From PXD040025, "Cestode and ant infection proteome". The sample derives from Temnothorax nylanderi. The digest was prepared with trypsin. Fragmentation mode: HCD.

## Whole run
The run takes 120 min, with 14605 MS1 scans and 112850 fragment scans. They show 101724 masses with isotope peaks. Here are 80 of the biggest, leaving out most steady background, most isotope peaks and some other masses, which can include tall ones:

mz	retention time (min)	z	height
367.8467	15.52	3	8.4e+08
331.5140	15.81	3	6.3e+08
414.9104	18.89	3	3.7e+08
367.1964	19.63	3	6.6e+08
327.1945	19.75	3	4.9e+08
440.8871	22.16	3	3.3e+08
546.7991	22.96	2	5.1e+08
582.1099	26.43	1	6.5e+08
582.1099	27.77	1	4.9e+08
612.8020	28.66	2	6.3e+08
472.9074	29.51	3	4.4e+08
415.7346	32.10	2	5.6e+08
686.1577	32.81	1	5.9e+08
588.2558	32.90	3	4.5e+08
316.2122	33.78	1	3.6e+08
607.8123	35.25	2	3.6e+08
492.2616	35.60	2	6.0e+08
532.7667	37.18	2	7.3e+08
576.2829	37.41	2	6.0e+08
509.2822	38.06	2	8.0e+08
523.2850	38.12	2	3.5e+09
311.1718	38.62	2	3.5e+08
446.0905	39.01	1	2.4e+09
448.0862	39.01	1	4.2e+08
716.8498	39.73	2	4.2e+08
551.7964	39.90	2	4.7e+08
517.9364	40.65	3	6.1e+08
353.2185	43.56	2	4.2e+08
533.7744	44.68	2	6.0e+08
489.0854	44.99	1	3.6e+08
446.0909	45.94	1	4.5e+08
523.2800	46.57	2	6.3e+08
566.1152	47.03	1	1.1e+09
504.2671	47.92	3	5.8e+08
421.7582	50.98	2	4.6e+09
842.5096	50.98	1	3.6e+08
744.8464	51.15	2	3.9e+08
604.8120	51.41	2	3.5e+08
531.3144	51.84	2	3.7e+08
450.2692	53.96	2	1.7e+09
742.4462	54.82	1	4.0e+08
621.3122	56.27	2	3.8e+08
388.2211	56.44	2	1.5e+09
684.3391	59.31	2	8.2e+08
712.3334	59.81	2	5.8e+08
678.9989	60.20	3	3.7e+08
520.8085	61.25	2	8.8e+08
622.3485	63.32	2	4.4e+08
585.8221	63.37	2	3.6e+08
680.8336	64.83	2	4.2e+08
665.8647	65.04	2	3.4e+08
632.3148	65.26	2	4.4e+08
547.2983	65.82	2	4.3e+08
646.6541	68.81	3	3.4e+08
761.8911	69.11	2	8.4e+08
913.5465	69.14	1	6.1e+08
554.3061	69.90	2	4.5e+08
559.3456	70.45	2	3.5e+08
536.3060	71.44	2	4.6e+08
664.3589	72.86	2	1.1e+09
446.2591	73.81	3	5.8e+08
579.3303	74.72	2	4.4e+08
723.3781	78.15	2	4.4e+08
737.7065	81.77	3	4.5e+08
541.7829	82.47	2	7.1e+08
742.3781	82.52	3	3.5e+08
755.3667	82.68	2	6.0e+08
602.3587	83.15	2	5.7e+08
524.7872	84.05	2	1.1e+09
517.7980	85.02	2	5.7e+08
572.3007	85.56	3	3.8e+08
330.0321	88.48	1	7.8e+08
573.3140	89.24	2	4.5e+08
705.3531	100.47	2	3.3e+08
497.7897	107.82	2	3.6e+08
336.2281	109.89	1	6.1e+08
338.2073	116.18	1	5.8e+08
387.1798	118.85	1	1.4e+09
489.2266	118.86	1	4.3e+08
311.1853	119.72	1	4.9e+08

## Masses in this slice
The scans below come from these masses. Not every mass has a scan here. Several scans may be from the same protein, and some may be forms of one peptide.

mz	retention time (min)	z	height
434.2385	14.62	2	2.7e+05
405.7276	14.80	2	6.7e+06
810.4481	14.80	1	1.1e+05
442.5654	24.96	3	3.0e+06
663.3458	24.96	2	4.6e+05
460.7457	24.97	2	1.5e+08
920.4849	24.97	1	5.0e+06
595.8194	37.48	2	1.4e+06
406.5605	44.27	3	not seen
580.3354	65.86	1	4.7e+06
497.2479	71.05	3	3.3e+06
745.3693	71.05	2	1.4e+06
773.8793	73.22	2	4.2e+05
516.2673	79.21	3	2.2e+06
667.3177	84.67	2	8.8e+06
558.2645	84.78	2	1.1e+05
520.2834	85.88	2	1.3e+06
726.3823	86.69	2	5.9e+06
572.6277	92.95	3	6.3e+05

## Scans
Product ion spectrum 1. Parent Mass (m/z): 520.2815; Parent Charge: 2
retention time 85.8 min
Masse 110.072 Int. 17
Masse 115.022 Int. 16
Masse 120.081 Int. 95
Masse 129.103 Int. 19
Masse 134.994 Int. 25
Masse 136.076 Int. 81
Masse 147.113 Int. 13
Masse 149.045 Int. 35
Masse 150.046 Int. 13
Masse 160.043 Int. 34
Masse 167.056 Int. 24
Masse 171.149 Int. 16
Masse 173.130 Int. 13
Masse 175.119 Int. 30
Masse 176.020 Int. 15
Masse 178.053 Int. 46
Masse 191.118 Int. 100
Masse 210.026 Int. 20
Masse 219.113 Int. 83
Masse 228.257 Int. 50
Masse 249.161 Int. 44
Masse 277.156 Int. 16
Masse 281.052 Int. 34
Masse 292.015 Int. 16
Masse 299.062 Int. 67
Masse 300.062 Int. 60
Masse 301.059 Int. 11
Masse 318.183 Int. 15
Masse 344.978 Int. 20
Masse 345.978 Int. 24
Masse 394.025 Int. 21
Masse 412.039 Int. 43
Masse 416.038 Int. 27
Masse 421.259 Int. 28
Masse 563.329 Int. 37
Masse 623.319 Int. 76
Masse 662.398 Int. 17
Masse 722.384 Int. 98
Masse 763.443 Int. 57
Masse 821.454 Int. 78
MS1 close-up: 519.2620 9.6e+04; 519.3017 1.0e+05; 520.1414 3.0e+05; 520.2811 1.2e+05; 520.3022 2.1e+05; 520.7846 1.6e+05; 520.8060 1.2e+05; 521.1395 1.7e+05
Fragment annotation: imm(F) = 120.081, y1 = 175.119, a2 = 191.118, b2 = 219.113, b3 = 318.183, y3 = 421.259, y5 = 623.319, y6 = 722.384, y7 = 821.454
Proposed peptides: {"AFVVSDFVR": 0.99}
Source protein: Aminopeptidase N (DBV15_03903, A0A4S2KPJ3, Temnothorax longispinosus)

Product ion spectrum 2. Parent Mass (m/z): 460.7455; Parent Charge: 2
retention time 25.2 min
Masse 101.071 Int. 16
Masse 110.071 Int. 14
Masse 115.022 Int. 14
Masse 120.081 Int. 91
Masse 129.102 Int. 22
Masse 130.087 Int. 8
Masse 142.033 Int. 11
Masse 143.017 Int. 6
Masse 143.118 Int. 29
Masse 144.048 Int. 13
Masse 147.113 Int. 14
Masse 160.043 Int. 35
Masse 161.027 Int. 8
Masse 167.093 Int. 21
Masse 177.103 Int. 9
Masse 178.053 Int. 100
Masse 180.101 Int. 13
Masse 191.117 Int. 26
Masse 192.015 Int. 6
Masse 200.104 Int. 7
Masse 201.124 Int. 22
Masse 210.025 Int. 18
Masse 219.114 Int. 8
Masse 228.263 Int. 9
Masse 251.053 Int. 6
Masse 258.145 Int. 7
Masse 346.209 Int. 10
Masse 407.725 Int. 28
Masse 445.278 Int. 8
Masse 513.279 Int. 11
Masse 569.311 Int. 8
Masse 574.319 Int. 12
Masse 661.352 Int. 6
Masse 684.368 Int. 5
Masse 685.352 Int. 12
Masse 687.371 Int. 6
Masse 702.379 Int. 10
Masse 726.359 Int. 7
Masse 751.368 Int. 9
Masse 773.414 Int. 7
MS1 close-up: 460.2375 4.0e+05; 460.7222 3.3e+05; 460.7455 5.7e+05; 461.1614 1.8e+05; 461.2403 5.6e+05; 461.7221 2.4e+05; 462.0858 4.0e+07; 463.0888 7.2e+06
Fragment annotation: imm(Q) = 101.071, imm(F) = 120.081, y1-H2O = 129.102, y1-NH3 = 130.087, y1 = 147.113, a2 = 191.117, b2 = 219.114, y2-NH3 = 258.145, y3 = 346.209, y4 = 445.278, y5 = 574.319, y6-H2O = 684.368, y6-NH3 = 685.352, y6 = 702.379, y7 = 773.414
Proposed peptides: {"FAQEVAQK": 0.99}
Source protein: Aminopeptidase N (DBV15_03903, A0A4S2KPJ3, Temnothorax longispinosus)

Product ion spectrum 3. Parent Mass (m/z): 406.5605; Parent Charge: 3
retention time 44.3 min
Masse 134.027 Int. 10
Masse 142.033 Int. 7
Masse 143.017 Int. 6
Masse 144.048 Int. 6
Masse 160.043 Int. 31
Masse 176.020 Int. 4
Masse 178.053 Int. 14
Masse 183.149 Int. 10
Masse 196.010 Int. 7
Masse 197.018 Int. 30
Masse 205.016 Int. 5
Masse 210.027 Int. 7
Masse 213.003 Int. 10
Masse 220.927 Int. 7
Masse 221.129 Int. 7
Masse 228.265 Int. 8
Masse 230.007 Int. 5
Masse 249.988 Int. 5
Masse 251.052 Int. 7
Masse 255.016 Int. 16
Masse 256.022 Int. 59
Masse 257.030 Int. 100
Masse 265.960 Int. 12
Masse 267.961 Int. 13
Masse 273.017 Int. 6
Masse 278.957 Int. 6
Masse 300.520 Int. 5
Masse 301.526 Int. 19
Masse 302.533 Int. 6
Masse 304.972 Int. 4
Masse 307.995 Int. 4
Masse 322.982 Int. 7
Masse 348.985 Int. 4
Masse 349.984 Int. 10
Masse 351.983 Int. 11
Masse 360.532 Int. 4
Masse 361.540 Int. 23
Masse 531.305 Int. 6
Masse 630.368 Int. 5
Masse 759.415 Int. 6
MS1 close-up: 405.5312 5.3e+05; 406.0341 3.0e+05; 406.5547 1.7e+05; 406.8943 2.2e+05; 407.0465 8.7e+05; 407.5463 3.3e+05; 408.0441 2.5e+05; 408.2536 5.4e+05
Fragment annotation: a2 = 183.149, y4 = 531.305, y5 = 630.368, y6 = 759.415
Proposed peptides: {"PITFEVNNRK": 0.70}
Source protein: Aminopeptidase N (DBV15_03903, A0A4S2KPJ3, Temnothorax longispinosus), if the peptide is right

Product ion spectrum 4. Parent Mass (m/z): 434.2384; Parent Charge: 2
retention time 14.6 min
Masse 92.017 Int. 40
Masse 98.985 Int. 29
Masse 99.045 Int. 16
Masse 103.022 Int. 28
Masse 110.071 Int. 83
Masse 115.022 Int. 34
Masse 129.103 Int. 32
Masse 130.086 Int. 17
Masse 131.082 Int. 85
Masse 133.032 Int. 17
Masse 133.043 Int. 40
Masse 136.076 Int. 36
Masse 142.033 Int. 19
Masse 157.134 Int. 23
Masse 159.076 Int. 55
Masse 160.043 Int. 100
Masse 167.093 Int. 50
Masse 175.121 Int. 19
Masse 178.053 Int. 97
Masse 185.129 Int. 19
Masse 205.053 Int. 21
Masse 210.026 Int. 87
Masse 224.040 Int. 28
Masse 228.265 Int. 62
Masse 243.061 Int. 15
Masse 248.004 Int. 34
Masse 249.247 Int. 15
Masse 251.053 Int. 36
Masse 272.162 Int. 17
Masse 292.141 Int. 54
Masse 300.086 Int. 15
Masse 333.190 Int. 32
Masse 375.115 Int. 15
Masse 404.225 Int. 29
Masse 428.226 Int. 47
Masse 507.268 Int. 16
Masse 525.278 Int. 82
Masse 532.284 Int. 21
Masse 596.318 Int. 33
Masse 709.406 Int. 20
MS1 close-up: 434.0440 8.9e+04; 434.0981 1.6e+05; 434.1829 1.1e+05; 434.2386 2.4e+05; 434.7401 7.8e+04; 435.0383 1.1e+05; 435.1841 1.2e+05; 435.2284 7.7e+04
Fragment annotation: imm(H) = 110.071, y1-H2O = 129.103, y1-NH3 = 130.086, a2 = 131.082, b2 = 159.076, b3 = 272.162, y3 = 428.226, y4-H2O = 507.268, y4 = 525.278, y5 = 596.318, y6 = 709.406
Proposed peptides: {"SALAPH(+57.02)SK": 0.65}
Source protein: Aminopeptidase N (DBV15_03903, A0A4S2KPJ3, Temnothorax longispinosus), if the peptide is right

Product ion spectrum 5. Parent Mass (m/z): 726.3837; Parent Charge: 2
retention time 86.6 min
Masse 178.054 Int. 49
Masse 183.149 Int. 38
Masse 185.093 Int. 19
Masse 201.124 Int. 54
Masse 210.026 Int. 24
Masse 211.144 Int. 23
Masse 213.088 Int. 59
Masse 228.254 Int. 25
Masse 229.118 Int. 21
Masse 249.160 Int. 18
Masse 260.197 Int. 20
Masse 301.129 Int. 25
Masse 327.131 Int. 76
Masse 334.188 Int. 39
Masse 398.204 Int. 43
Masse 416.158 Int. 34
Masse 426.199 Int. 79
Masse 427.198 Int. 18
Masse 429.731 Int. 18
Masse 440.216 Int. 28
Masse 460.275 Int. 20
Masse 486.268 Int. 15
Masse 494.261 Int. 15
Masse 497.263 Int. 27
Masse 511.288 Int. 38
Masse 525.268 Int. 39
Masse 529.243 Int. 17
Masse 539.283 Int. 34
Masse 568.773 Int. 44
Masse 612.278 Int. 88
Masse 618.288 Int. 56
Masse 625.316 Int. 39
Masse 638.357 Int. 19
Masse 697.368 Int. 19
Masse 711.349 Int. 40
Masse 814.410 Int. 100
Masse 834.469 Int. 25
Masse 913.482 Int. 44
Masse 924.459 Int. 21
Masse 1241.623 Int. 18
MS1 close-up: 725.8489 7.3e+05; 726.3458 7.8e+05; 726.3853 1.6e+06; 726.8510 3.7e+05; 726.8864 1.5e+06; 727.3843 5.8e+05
Fragment annotation: a2 = 183.149, b2 = 211.144, PDN internal = 327.131, PVH internal = 334.188, HYD internal = 416.158, PDNV internal = 426.199, b4 = 440.216, b9^2 = 486.268, a5 = 511.288, PDNVV internal = 525.268, HYDI internal = 529.243, b5 = 539.283, PVHYD internal = 612.278, y5 = 618.288, b11^2 = 625.316, b6 = 638.357, y7 = 814.410, b8 = 834.469, y8 = 913.482, y11 = 1241.623
Proposed peptides: {"LPDNVVPVHYDIA": 0.99}
Source protein: Aminopeptidase N (DBV15_03903, A0A4S2KPJ3, Temnothorax longispinosus)

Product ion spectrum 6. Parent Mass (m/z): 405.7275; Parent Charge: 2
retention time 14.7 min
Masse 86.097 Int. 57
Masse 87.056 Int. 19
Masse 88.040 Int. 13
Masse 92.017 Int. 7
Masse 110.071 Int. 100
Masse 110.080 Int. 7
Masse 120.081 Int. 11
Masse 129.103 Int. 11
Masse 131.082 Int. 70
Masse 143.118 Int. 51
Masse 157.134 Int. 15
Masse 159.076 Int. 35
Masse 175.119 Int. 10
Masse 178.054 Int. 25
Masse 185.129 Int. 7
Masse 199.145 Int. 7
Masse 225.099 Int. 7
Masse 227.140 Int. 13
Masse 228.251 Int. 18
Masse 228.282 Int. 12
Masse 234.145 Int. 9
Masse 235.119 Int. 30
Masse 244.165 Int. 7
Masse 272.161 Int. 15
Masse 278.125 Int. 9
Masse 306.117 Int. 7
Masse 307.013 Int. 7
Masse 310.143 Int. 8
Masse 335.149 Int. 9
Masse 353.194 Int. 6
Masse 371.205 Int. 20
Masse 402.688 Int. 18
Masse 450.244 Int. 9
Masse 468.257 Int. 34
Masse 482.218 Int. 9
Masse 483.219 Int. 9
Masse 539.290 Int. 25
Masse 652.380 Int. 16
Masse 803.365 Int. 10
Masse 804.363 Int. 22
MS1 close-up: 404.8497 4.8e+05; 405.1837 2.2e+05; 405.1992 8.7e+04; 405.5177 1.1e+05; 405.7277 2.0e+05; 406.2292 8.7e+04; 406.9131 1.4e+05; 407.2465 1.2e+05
Fragment annotation: imm(L/I) = 86.097, imm(H) = 110.071, y1-H2O = 129.103, a2 = 131.082, AL-CO internal = 157.134, b2 = 159.076, AL internal = 185.129, HS internal = 225.099, y2 = 234.145, PH internal = 235.119, a3 = 244.165, b3 = 272.161, y3-H2O = 353.194, y3 = 371.205, y4-H2O = 450.244, y4 = 468.257, y5 = 539.290, y6 = 652.380
Proposed peptides: {"SALAPHSK": 0.99}
Source protein: Aminopeptidase N (DBV15_03903, A0A4S2KPJ3, Temnothorax longispinosus)

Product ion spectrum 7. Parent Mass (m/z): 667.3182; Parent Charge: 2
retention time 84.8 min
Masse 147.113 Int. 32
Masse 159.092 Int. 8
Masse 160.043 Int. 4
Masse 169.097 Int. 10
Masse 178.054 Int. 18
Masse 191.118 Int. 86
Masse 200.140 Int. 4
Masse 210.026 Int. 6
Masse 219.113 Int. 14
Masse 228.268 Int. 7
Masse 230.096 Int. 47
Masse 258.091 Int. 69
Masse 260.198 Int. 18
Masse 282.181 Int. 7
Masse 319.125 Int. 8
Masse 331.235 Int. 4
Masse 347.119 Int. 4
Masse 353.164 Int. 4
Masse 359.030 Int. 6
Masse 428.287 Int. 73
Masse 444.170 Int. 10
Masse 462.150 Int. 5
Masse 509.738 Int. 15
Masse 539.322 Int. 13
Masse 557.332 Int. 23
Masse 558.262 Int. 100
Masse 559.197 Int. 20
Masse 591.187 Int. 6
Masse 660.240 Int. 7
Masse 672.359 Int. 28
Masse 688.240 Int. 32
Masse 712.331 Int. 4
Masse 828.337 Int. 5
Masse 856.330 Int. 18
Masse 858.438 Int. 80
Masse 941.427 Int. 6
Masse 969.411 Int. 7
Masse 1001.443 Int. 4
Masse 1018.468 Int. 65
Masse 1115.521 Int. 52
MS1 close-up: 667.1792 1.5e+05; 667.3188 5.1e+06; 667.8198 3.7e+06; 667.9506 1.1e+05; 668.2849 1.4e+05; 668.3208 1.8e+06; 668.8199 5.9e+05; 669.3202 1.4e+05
Fragment annotation: y1 = 147.113, imm(W) = 159.092, PA internal = 169.097, a2 = 191.118, b2 = 219.113, PC(+57.02)-CO internal = 230.096, PC(+57.02) internal = 258.091, y2 = 260.198, PAL internal = 282.181, C(+57.02)W-CO internal = 319.125, y3 = 331.235, C(+57.02)W internal = 347.119, y4 = 428.287, PC(+57.02)W internal = 444.170, y8^2 = 509.738, y5-H2O = 539.322, y5 = 557.332, y9^2 = 558.262, PC(+57.02)WD internal = 559.197, C(+57.02)WDE internal = 591.187, y6 = 672.359, PC(+57.02)WDE internal = 688.240, y7 = 858.438, y8-NH3 = 1001.443, y8 = 1018.468, y9 = 1115.521
Proposed peptides: {"AFPC(+57.02)WDEPALK": 0.50, "AFPC(+57.02)WDEPAIK": 0.50}
The sequence fits with Ile and with Leu.
Source protein: Aminopeptidase N (DBV15_03903, A0A4S2KPJ3, Temnothorax longispinosus)

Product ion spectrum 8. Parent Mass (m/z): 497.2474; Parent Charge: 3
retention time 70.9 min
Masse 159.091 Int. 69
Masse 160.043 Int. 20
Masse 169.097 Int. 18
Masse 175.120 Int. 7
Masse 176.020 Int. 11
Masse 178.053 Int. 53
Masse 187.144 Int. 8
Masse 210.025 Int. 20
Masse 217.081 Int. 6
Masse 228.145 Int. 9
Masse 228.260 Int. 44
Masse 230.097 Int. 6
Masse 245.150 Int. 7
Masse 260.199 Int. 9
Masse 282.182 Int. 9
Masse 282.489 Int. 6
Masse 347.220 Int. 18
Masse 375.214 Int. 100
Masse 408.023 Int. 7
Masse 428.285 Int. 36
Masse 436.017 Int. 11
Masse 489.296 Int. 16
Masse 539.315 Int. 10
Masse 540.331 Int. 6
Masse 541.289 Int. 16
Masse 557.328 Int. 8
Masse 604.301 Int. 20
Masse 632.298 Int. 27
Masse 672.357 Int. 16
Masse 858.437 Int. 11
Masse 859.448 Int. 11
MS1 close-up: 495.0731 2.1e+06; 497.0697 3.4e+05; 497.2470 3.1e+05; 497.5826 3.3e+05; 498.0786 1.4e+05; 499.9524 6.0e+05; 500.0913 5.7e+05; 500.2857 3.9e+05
Fragment annotation: imm(W) = 159.091, PA internal = 169.097, b2 = 228.145, y2 = 260.199, PAL internal = 282.182, a3 = 347.220, b3 = 375.214, y4 = 428.285, y5-H2O = 539.315, y5 = 557.328, a5 = 604.301, b5 = 632.298, y6 = 672.357, y7 = 858.437
Proposed peptides: {"RAFPC(+57.02)WDEPALK": 0.99}
Source protein: Aminopeptidase N (DBV15_03903, A0A4S2KPJ3, Temnothorax longispinosus)

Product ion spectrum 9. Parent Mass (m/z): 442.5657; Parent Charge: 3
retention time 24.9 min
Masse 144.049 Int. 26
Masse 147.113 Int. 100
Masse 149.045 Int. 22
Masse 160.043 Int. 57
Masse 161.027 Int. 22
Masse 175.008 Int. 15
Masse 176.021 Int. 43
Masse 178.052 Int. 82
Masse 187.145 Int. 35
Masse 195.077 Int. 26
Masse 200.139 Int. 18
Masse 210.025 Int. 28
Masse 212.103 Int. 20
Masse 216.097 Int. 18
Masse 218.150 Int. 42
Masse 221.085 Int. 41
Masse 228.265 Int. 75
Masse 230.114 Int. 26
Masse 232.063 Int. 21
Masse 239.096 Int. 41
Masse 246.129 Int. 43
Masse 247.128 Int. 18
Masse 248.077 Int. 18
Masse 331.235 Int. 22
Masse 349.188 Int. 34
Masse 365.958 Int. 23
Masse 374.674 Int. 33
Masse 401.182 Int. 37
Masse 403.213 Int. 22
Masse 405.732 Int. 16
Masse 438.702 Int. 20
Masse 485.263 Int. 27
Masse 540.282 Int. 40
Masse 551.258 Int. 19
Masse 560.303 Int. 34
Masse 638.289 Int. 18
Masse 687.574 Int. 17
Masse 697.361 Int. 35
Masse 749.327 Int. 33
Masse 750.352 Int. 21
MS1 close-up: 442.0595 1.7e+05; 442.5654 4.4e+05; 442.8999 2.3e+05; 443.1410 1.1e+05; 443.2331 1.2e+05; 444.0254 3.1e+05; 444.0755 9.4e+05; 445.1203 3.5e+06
Fragment annotation: y1 = 147.113, y2-H2O = 200.139, b2-H2O = 212.103, y2 = 218.150, b2 = 230.114, y3 = 331.235, y6^2 = 349.188, y7^2 = 405.732, y10-NH3^2 = 540.282, y5 = 560.303, y6 = 697.361
Proposed peptides: {"TQQSALHNDIAK": 0.99}
Source protein: Aminopeptidase N (DBV15_03903, A0A4S2KPJ3, Temnothorax longispinosus)

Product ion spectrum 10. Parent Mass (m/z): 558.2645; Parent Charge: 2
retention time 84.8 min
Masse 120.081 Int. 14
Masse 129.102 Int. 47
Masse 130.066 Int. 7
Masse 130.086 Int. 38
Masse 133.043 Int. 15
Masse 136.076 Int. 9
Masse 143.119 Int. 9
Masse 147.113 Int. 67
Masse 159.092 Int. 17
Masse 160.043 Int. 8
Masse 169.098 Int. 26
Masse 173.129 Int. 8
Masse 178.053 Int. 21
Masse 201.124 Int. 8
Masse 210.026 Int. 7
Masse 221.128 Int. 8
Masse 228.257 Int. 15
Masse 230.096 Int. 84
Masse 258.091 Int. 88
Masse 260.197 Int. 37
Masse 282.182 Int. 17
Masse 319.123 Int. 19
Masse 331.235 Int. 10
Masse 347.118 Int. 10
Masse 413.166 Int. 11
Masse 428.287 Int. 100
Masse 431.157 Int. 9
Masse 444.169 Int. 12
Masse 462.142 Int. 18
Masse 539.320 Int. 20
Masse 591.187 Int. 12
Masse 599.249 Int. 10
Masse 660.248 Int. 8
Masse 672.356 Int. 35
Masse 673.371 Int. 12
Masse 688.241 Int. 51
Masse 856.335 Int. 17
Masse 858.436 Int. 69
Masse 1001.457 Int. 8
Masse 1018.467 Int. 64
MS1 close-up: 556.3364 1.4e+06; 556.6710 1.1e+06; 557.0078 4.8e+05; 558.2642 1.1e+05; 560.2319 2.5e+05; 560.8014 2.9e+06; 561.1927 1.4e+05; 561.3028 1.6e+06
Fragment annotation: y1-H2O = 129.102, y1-NH3 = 130.086, imm(C(cam)) = 133.043, y1 = 147.113, imm(W) = 159.092, PA internal = 169.098, a2 = 230.096, b2 = 258.091, y2 = 260.197, PAL internal = 282.182, C(+57.02)W-CO internal = 319.123, y3 = 331.235, C(+57.02)W internal = 347.118, DEPA internal = 413.166, y4 = 428.287, WDE internal = 431.157, b3 = 444.169, C(+57.02)WD internal = 462.142, y5-H2O = 539.320, C(+57.02)WDE internal = 591.187, a5 = 660.248, y6 = 672.356, b5 = 688.241, b7 = 856.335, y7 = 858.436, y8 = 1018.467
Proposed peptides: {"PC(+57.02)WDEPALK": 0.50, "PC(+57.02)WDEPAIK": 0.50}
The sequence fits with Ile and with Leu.
Source protein: Aminopeptidase N (DBV15_03903, A0A4S2KPJ3, Temnothorax longispinosus)

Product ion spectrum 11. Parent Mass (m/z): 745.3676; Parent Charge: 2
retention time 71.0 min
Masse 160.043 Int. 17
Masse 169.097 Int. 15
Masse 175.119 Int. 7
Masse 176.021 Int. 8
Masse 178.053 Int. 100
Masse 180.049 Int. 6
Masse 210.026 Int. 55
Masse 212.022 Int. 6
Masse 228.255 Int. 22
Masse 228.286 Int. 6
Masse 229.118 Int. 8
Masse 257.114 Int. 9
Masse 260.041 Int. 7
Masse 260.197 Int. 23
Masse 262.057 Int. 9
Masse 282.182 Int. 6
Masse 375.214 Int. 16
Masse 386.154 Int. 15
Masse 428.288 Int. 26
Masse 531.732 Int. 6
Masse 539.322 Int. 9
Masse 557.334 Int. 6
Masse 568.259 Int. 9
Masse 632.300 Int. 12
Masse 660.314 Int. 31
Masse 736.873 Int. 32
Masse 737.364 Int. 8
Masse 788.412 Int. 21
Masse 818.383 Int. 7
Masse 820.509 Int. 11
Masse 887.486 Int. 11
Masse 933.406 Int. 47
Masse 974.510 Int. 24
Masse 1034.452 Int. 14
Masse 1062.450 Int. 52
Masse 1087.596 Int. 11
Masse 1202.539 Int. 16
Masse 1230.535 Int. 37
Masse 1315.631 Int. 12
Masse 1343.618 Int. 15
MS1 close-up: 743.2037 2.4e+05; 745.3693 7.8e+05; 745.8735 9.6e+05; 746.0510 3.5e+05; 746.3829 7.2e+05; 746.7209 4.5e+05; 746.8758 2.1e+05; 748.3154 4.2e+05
The same neutral mass as scan 8, in a different charge state and at about the same time. Shared peaks include that scan's b3, b5, y2, y4 and y5.
Fragment annotation: y2 = 260.197, PAL internal = 282.182, b3 = 375.214, y4 = 428.288, b8^2 = 531.732, y5-H2O = 539.322, y5 = 557.334, b5 = 632.300, b6 = 818.383, b7 = 933.406, a8 = 1034.452, b8 = 1062.450, a10 = 1202.539, b10 = 1230.535, y11-H2O = 1315.631, b11 = 1343.618
Proposed peptides: {"RAFPC(+57.02)WDEPALK": 0.99}
Source protein: Aminopeptidase N (DBV15_03903, A0A4S2KPJ3, Temnothorax longispinosus)

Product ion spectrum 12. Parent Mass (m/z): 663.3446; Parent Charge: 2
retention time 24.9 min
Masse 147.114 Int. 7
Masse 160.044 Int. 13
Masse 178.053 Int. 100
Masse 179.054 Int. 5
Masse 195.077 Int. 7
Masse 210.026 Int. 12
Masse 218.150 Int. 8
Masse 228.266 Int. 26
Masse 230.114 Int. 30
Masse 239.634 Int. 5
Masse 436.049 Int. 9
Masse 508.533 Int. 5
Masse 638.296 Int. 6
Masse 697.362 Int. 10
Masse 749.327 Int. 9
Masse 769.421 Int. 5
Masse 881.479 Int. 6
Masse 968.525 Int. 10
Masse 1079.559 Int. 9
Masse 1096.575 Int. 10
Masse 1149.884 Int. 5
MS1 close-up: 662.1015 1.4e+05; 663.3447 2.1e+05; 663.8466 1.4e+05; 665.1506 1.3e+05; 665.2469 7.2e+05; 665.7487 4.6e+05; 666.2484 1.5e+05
The same neutral mass as scan 9, in a different charge state and at about the same time. Shared peaks include scan 9's b2, y1, y2 and y6.
Fragment annotation: y1 = 147.114, y2 = 218.150, b2 = 230.114, y6 = 697.362, y8 = 881.479, y9 = 968.525, y10-NH3 = 1079.559, y10 = 1096.575
Proposed peptides: {"TQQSALHNDIAK": 0.99}
Source protein: Aminopeptidase N (DBV15_03903, A0A4S2KPJ3, Temnothorax longispinosus)

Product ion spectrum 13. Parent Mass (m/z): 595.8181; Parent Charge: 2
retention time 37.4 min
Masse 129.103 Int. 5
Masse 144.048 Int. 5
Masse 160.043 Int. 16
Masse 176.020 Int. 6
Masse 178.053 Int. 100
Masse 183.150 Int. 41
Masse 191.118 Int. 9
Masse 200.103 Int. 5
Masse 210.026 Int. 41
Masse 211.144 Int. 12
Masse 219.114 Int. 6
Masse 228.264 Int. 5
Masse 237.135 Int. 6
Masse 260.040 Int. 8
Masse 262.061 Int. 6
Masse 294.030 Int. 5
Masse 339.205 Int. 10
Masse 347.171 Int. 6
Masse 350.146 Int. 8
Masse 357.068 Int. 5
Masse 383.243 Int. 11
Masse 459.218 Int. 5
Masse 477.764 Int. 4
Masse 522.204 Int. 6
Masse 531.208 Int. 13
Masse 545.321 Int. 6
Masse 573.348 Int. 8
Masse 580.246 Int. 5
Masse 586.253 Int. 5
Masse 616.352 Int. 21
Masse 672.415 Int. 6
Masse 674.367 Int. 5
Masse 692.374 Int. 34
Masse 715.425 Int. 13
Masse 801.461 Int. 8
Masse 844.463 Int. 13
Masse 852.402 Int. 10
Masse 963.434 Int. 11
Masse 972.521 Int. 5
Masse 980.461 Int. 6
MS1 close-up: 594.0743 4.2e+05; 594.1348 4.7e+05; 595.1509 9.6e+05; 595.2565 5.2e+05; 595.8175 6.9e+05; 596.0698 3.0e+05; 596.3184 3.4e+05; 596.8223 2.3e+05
Relative to scan 2, the neutral mass is about 270.15 Da heavier. Shared peaks include scan 2's b2. Shifted by that mass: scan 2's y3 to 616.352 (y5 here), y4 to 715.425 (y6 here), y5 to 844.463 (y7 here), y6 to 972.521 (y8 here).
Fragment annotation: a2 = 191.118, b2 = 219.114, b3 = 347.171, y8-H2O^2 = 477.764, y4 = 545.321, y5 = 616.352, y6 = 715.425, y7 = 844.463, y8 = 972.521
Proposed peptides: {"FAQEVAQK(+43.01)AR": 0.90}
Source protein: Aminopeptidase N (DBV15_03903, A0A4S2KPJ3, Temnothorax longispinosus)

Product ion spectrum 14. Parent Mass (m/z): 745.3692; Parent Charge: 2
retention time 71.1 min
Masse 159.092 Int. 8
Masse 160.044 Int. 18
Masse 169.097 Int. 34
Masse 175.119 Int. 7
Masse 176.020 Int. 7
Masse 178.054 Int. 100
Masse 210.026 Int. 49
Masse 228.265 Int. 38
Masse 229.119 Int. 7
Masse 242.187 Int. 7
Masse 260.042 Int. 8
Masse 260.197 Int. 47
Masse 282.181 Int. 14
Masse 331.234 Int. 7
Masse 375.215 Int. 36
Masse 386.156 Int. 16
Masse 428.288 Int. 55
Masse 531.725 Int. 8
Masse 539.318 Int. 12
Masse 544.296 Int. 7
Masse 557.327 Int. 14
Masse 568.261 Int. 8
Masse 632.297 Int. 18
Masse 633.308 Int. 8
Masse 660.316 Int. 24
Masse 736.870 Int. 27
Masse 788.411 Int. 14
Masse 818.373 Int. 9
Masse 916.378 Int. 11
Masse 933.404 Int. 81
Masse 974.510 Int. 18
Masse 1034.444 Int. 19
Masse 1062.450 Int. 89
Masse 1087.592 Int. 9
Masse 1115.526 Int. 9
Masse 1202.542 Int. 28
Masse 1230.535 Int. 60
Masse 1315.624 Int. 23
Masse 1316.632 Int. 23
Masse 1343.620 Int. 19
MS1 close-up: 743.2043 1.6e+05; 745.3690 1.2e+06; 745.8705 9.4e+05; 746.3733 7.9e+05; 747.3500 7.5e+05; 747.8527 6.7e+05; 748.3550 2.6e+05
The same precursor as scan 11 and at about the same time. The peaks in common include that scan's b7, b8, b8^2, b10, b11, y2, y4 and y5.
Fragment annotation: imm(W) = 159.092, PA internal = 169.097, y2-H2O = 242.187, y2 = 260.197, PAL internal = 282.181, y3 = 331.234, b3 = 375.215, y4 = 428.288, b8^2 = 531.725, y5-H2O = 539.318, y5 = 557.327, b5 = 632.297, b6 = 818.373, b7-NH3 = 916.378, b7 = 933.404, a8 = 1034.444, b8 = 1062.450, y9 = 1115.526, a10 = 1202.542, b10 = 1230.535, y11-H2O = 1315.624, y11-H2O iso1 = 1316.632, b11 = 1343.620
Proposed peptides: {"RAFPC(+57.02)WDEPALK": 0.99}
Source protein: Aminopeptidase N (DBV15_03903, A0A4S2KPJ3, Temnothorax longispinosus)

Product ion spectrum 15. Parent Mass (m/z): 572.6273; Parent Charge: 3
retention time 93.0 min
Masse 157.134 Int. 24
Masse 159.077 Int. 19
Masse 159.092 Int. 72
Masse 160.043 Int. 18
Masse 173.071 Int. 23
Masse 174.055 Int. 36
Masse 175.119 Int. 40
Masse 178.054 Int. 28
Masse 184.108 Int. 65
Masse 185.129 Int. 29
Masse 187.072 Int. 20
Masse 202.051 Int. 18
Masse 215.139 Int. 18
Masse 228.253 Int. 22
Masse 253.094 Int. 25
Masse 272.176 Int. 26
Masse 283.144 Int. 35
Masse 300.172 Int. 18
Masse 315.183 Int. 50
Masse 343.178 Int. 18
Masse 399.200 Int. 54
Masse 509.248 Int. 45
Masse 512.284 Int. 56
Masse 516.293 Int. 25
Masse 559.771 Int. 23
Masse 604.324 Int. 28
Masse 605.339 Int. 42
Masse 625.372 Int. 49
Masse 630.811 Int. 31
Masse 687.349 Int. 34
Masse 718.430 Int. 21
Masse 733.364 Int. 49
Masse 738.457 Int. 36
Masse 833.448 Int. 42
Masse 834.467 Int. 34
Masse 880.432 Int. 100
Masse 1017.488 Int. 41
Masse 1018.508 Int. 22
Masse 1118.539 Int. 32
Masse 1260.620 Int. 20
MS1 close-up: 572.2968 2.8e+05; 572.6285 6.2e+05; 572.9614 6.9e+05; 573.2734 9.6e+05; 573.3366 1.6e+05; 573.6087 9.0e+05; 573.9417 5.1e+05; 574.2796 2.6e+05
Fragment annotation: imm(W) = 159.092, y1 = 175.119, y8^2 = 509.248, y9^2 = 559.771, y5 = 604.324, y11^2 = 630.811, y12^2 = 687.349, y6 = 733.364, y7 = 880.432, y8 = 1017.488, y9 = 1118.539, y11 = 1260.620
Proposed peptides: {"RWLAATHFEATWAR": 0.90}
Source protein: Aminopeptidase N (DBV15_03903, A0A4S2KPJ3, Temnothorax longispinosus)

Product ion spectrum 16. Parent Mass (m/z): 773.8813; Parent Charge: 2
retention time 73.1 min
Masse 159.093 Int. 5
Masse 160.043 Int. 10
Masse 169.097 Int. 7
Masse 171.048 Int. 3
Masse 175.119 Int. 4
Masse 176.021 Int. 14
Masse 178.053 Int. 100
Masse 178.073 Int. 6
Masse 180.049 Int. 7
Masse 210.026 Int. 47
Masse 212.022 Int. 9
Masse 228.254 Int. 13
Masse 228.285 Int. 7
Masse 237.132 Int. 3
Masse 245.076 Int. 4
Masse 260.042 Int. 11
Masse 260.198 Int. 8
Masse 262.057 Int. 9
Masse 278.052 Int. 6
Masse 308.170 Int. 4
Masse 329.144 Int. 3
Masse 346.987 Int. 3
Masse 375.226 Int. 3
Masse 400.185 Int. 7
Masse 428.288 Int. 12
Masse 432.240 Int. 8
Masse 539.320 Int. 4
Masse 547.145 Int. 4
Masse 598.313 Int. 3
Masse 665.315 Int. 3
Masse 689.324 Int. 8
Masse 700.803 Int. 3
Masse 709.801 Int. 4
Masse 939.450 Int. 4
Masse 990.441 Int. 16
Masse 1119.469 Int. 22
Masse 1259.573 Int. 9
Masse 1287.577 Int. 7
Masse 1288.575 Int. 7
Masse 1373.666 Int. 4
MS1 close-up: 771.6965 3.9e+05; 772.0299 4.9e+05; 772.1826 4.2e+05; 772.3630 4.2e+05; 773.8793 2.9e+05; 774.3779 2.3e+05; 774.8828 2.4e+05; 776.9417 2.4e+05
Fragment annotation: imm(W) = 159.093, y2 = 260.198, y4 = 428.288, b3 = 432.240, y5-H2O = 539.320, b5 = 689.324, b7 = 990.441, b8 = 1119.469, a10 = 1259.573, b10 = 1287.577, b10 iso1 = 1288.575
Proposed peptides: {"(+57.02)-RAFPC(+57.02)WDEPALK": 0.30}
Source protein: Aminopeptidase N (DBV15_03903, A0A4S2KPJ3, Temnothorax longispinosus), if the peptide is right

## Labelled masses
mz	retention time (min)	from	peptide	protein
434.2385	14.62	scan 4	SALAPH(+57.02)SK (uncertain)	Aminopeptidase N (A0A4S2KPJ3), if the peptide is right
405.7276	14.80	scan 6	SALAPHSK	Aminopeptidase N (A0A4S2KPJ3)
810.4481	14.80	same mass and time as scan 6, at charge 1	SALAPHSK	Aminopeptidase N (A0A4S2KPJ3)
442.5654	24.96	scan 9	TQQSALHNDIAK	Aminopeptidase N (A0A4S2KPJ3)
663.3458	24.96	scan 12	TQQSALHNDIAK	Aminopeptidase N (A0A4S2KPJ3)
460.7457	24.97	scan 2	FAQEVAQK	Aminopeptidase N (A0A4S2KPJ3)
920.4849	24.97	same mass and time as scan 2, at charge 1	FAQEVAQK	Aminopeptidase N (A0A4S2KPJ3)
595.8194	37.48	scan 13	FAQEVAQK(+43.01)AR	Aminopeptidase N (A0A4S2KPJ3)
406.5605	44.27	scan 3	PITFEVNNRK (uncertain)	Aminopeptidase N (A0A4S2KPJ3), if the peptide is right
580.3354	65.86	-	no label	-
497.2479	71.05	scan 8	RAFPC(+57.02)WDEPALK	Aminopeptidase N (A0A4S2KPJ3)
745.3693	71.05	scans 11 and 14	RAFPC(+57.02)WDEPALK	Aminopeptidase N (A0A4S2KPJ3)
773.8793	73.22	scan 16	(+57.02)-RAFPC(+57.02)WDEPALK (only a guess)	Aminopeptidase N (A0A4S2KPJ3), if the peptide is right
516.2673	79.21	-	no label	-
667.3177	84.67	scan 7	AFPC(+57.02)WDEPALK (I or L uncertain)	Aminopeptidase N (A0A4S2KPJ3)
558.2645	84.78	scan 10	PC(+57.02)WDEPALK (I or L uncertain)	Aminopeptidase N (A0A4S2KPJ3)
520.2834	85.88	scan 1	AFVVSDFVR	Aminopeptidase N (A0A4S2KPJ3)
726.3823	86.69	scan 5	LPDNVVPVHYDIA	Aminopeptidase N (A0A4S2KPJ3)
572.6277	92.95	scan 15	RWLAATHFEATWAR	Aminopeptidase N (A0A4S2KPJ3)

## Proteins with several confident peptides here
- Scans 1, 2, 5, 6, 7, 8, 9, 10, 11, 12, 13, 14 and 15: 10 peptides of Aminopeptidase N (DBV15_03903, A0A4S2KPJ3, Temnothorax longispinosus). These scans cover residues 1983-1995, 2177-2202, 2250-2258, 2272-2287, 2495-2504 and 2623-2634 of its 8862 residues. Scans 3, 4 and 16 may belong here too.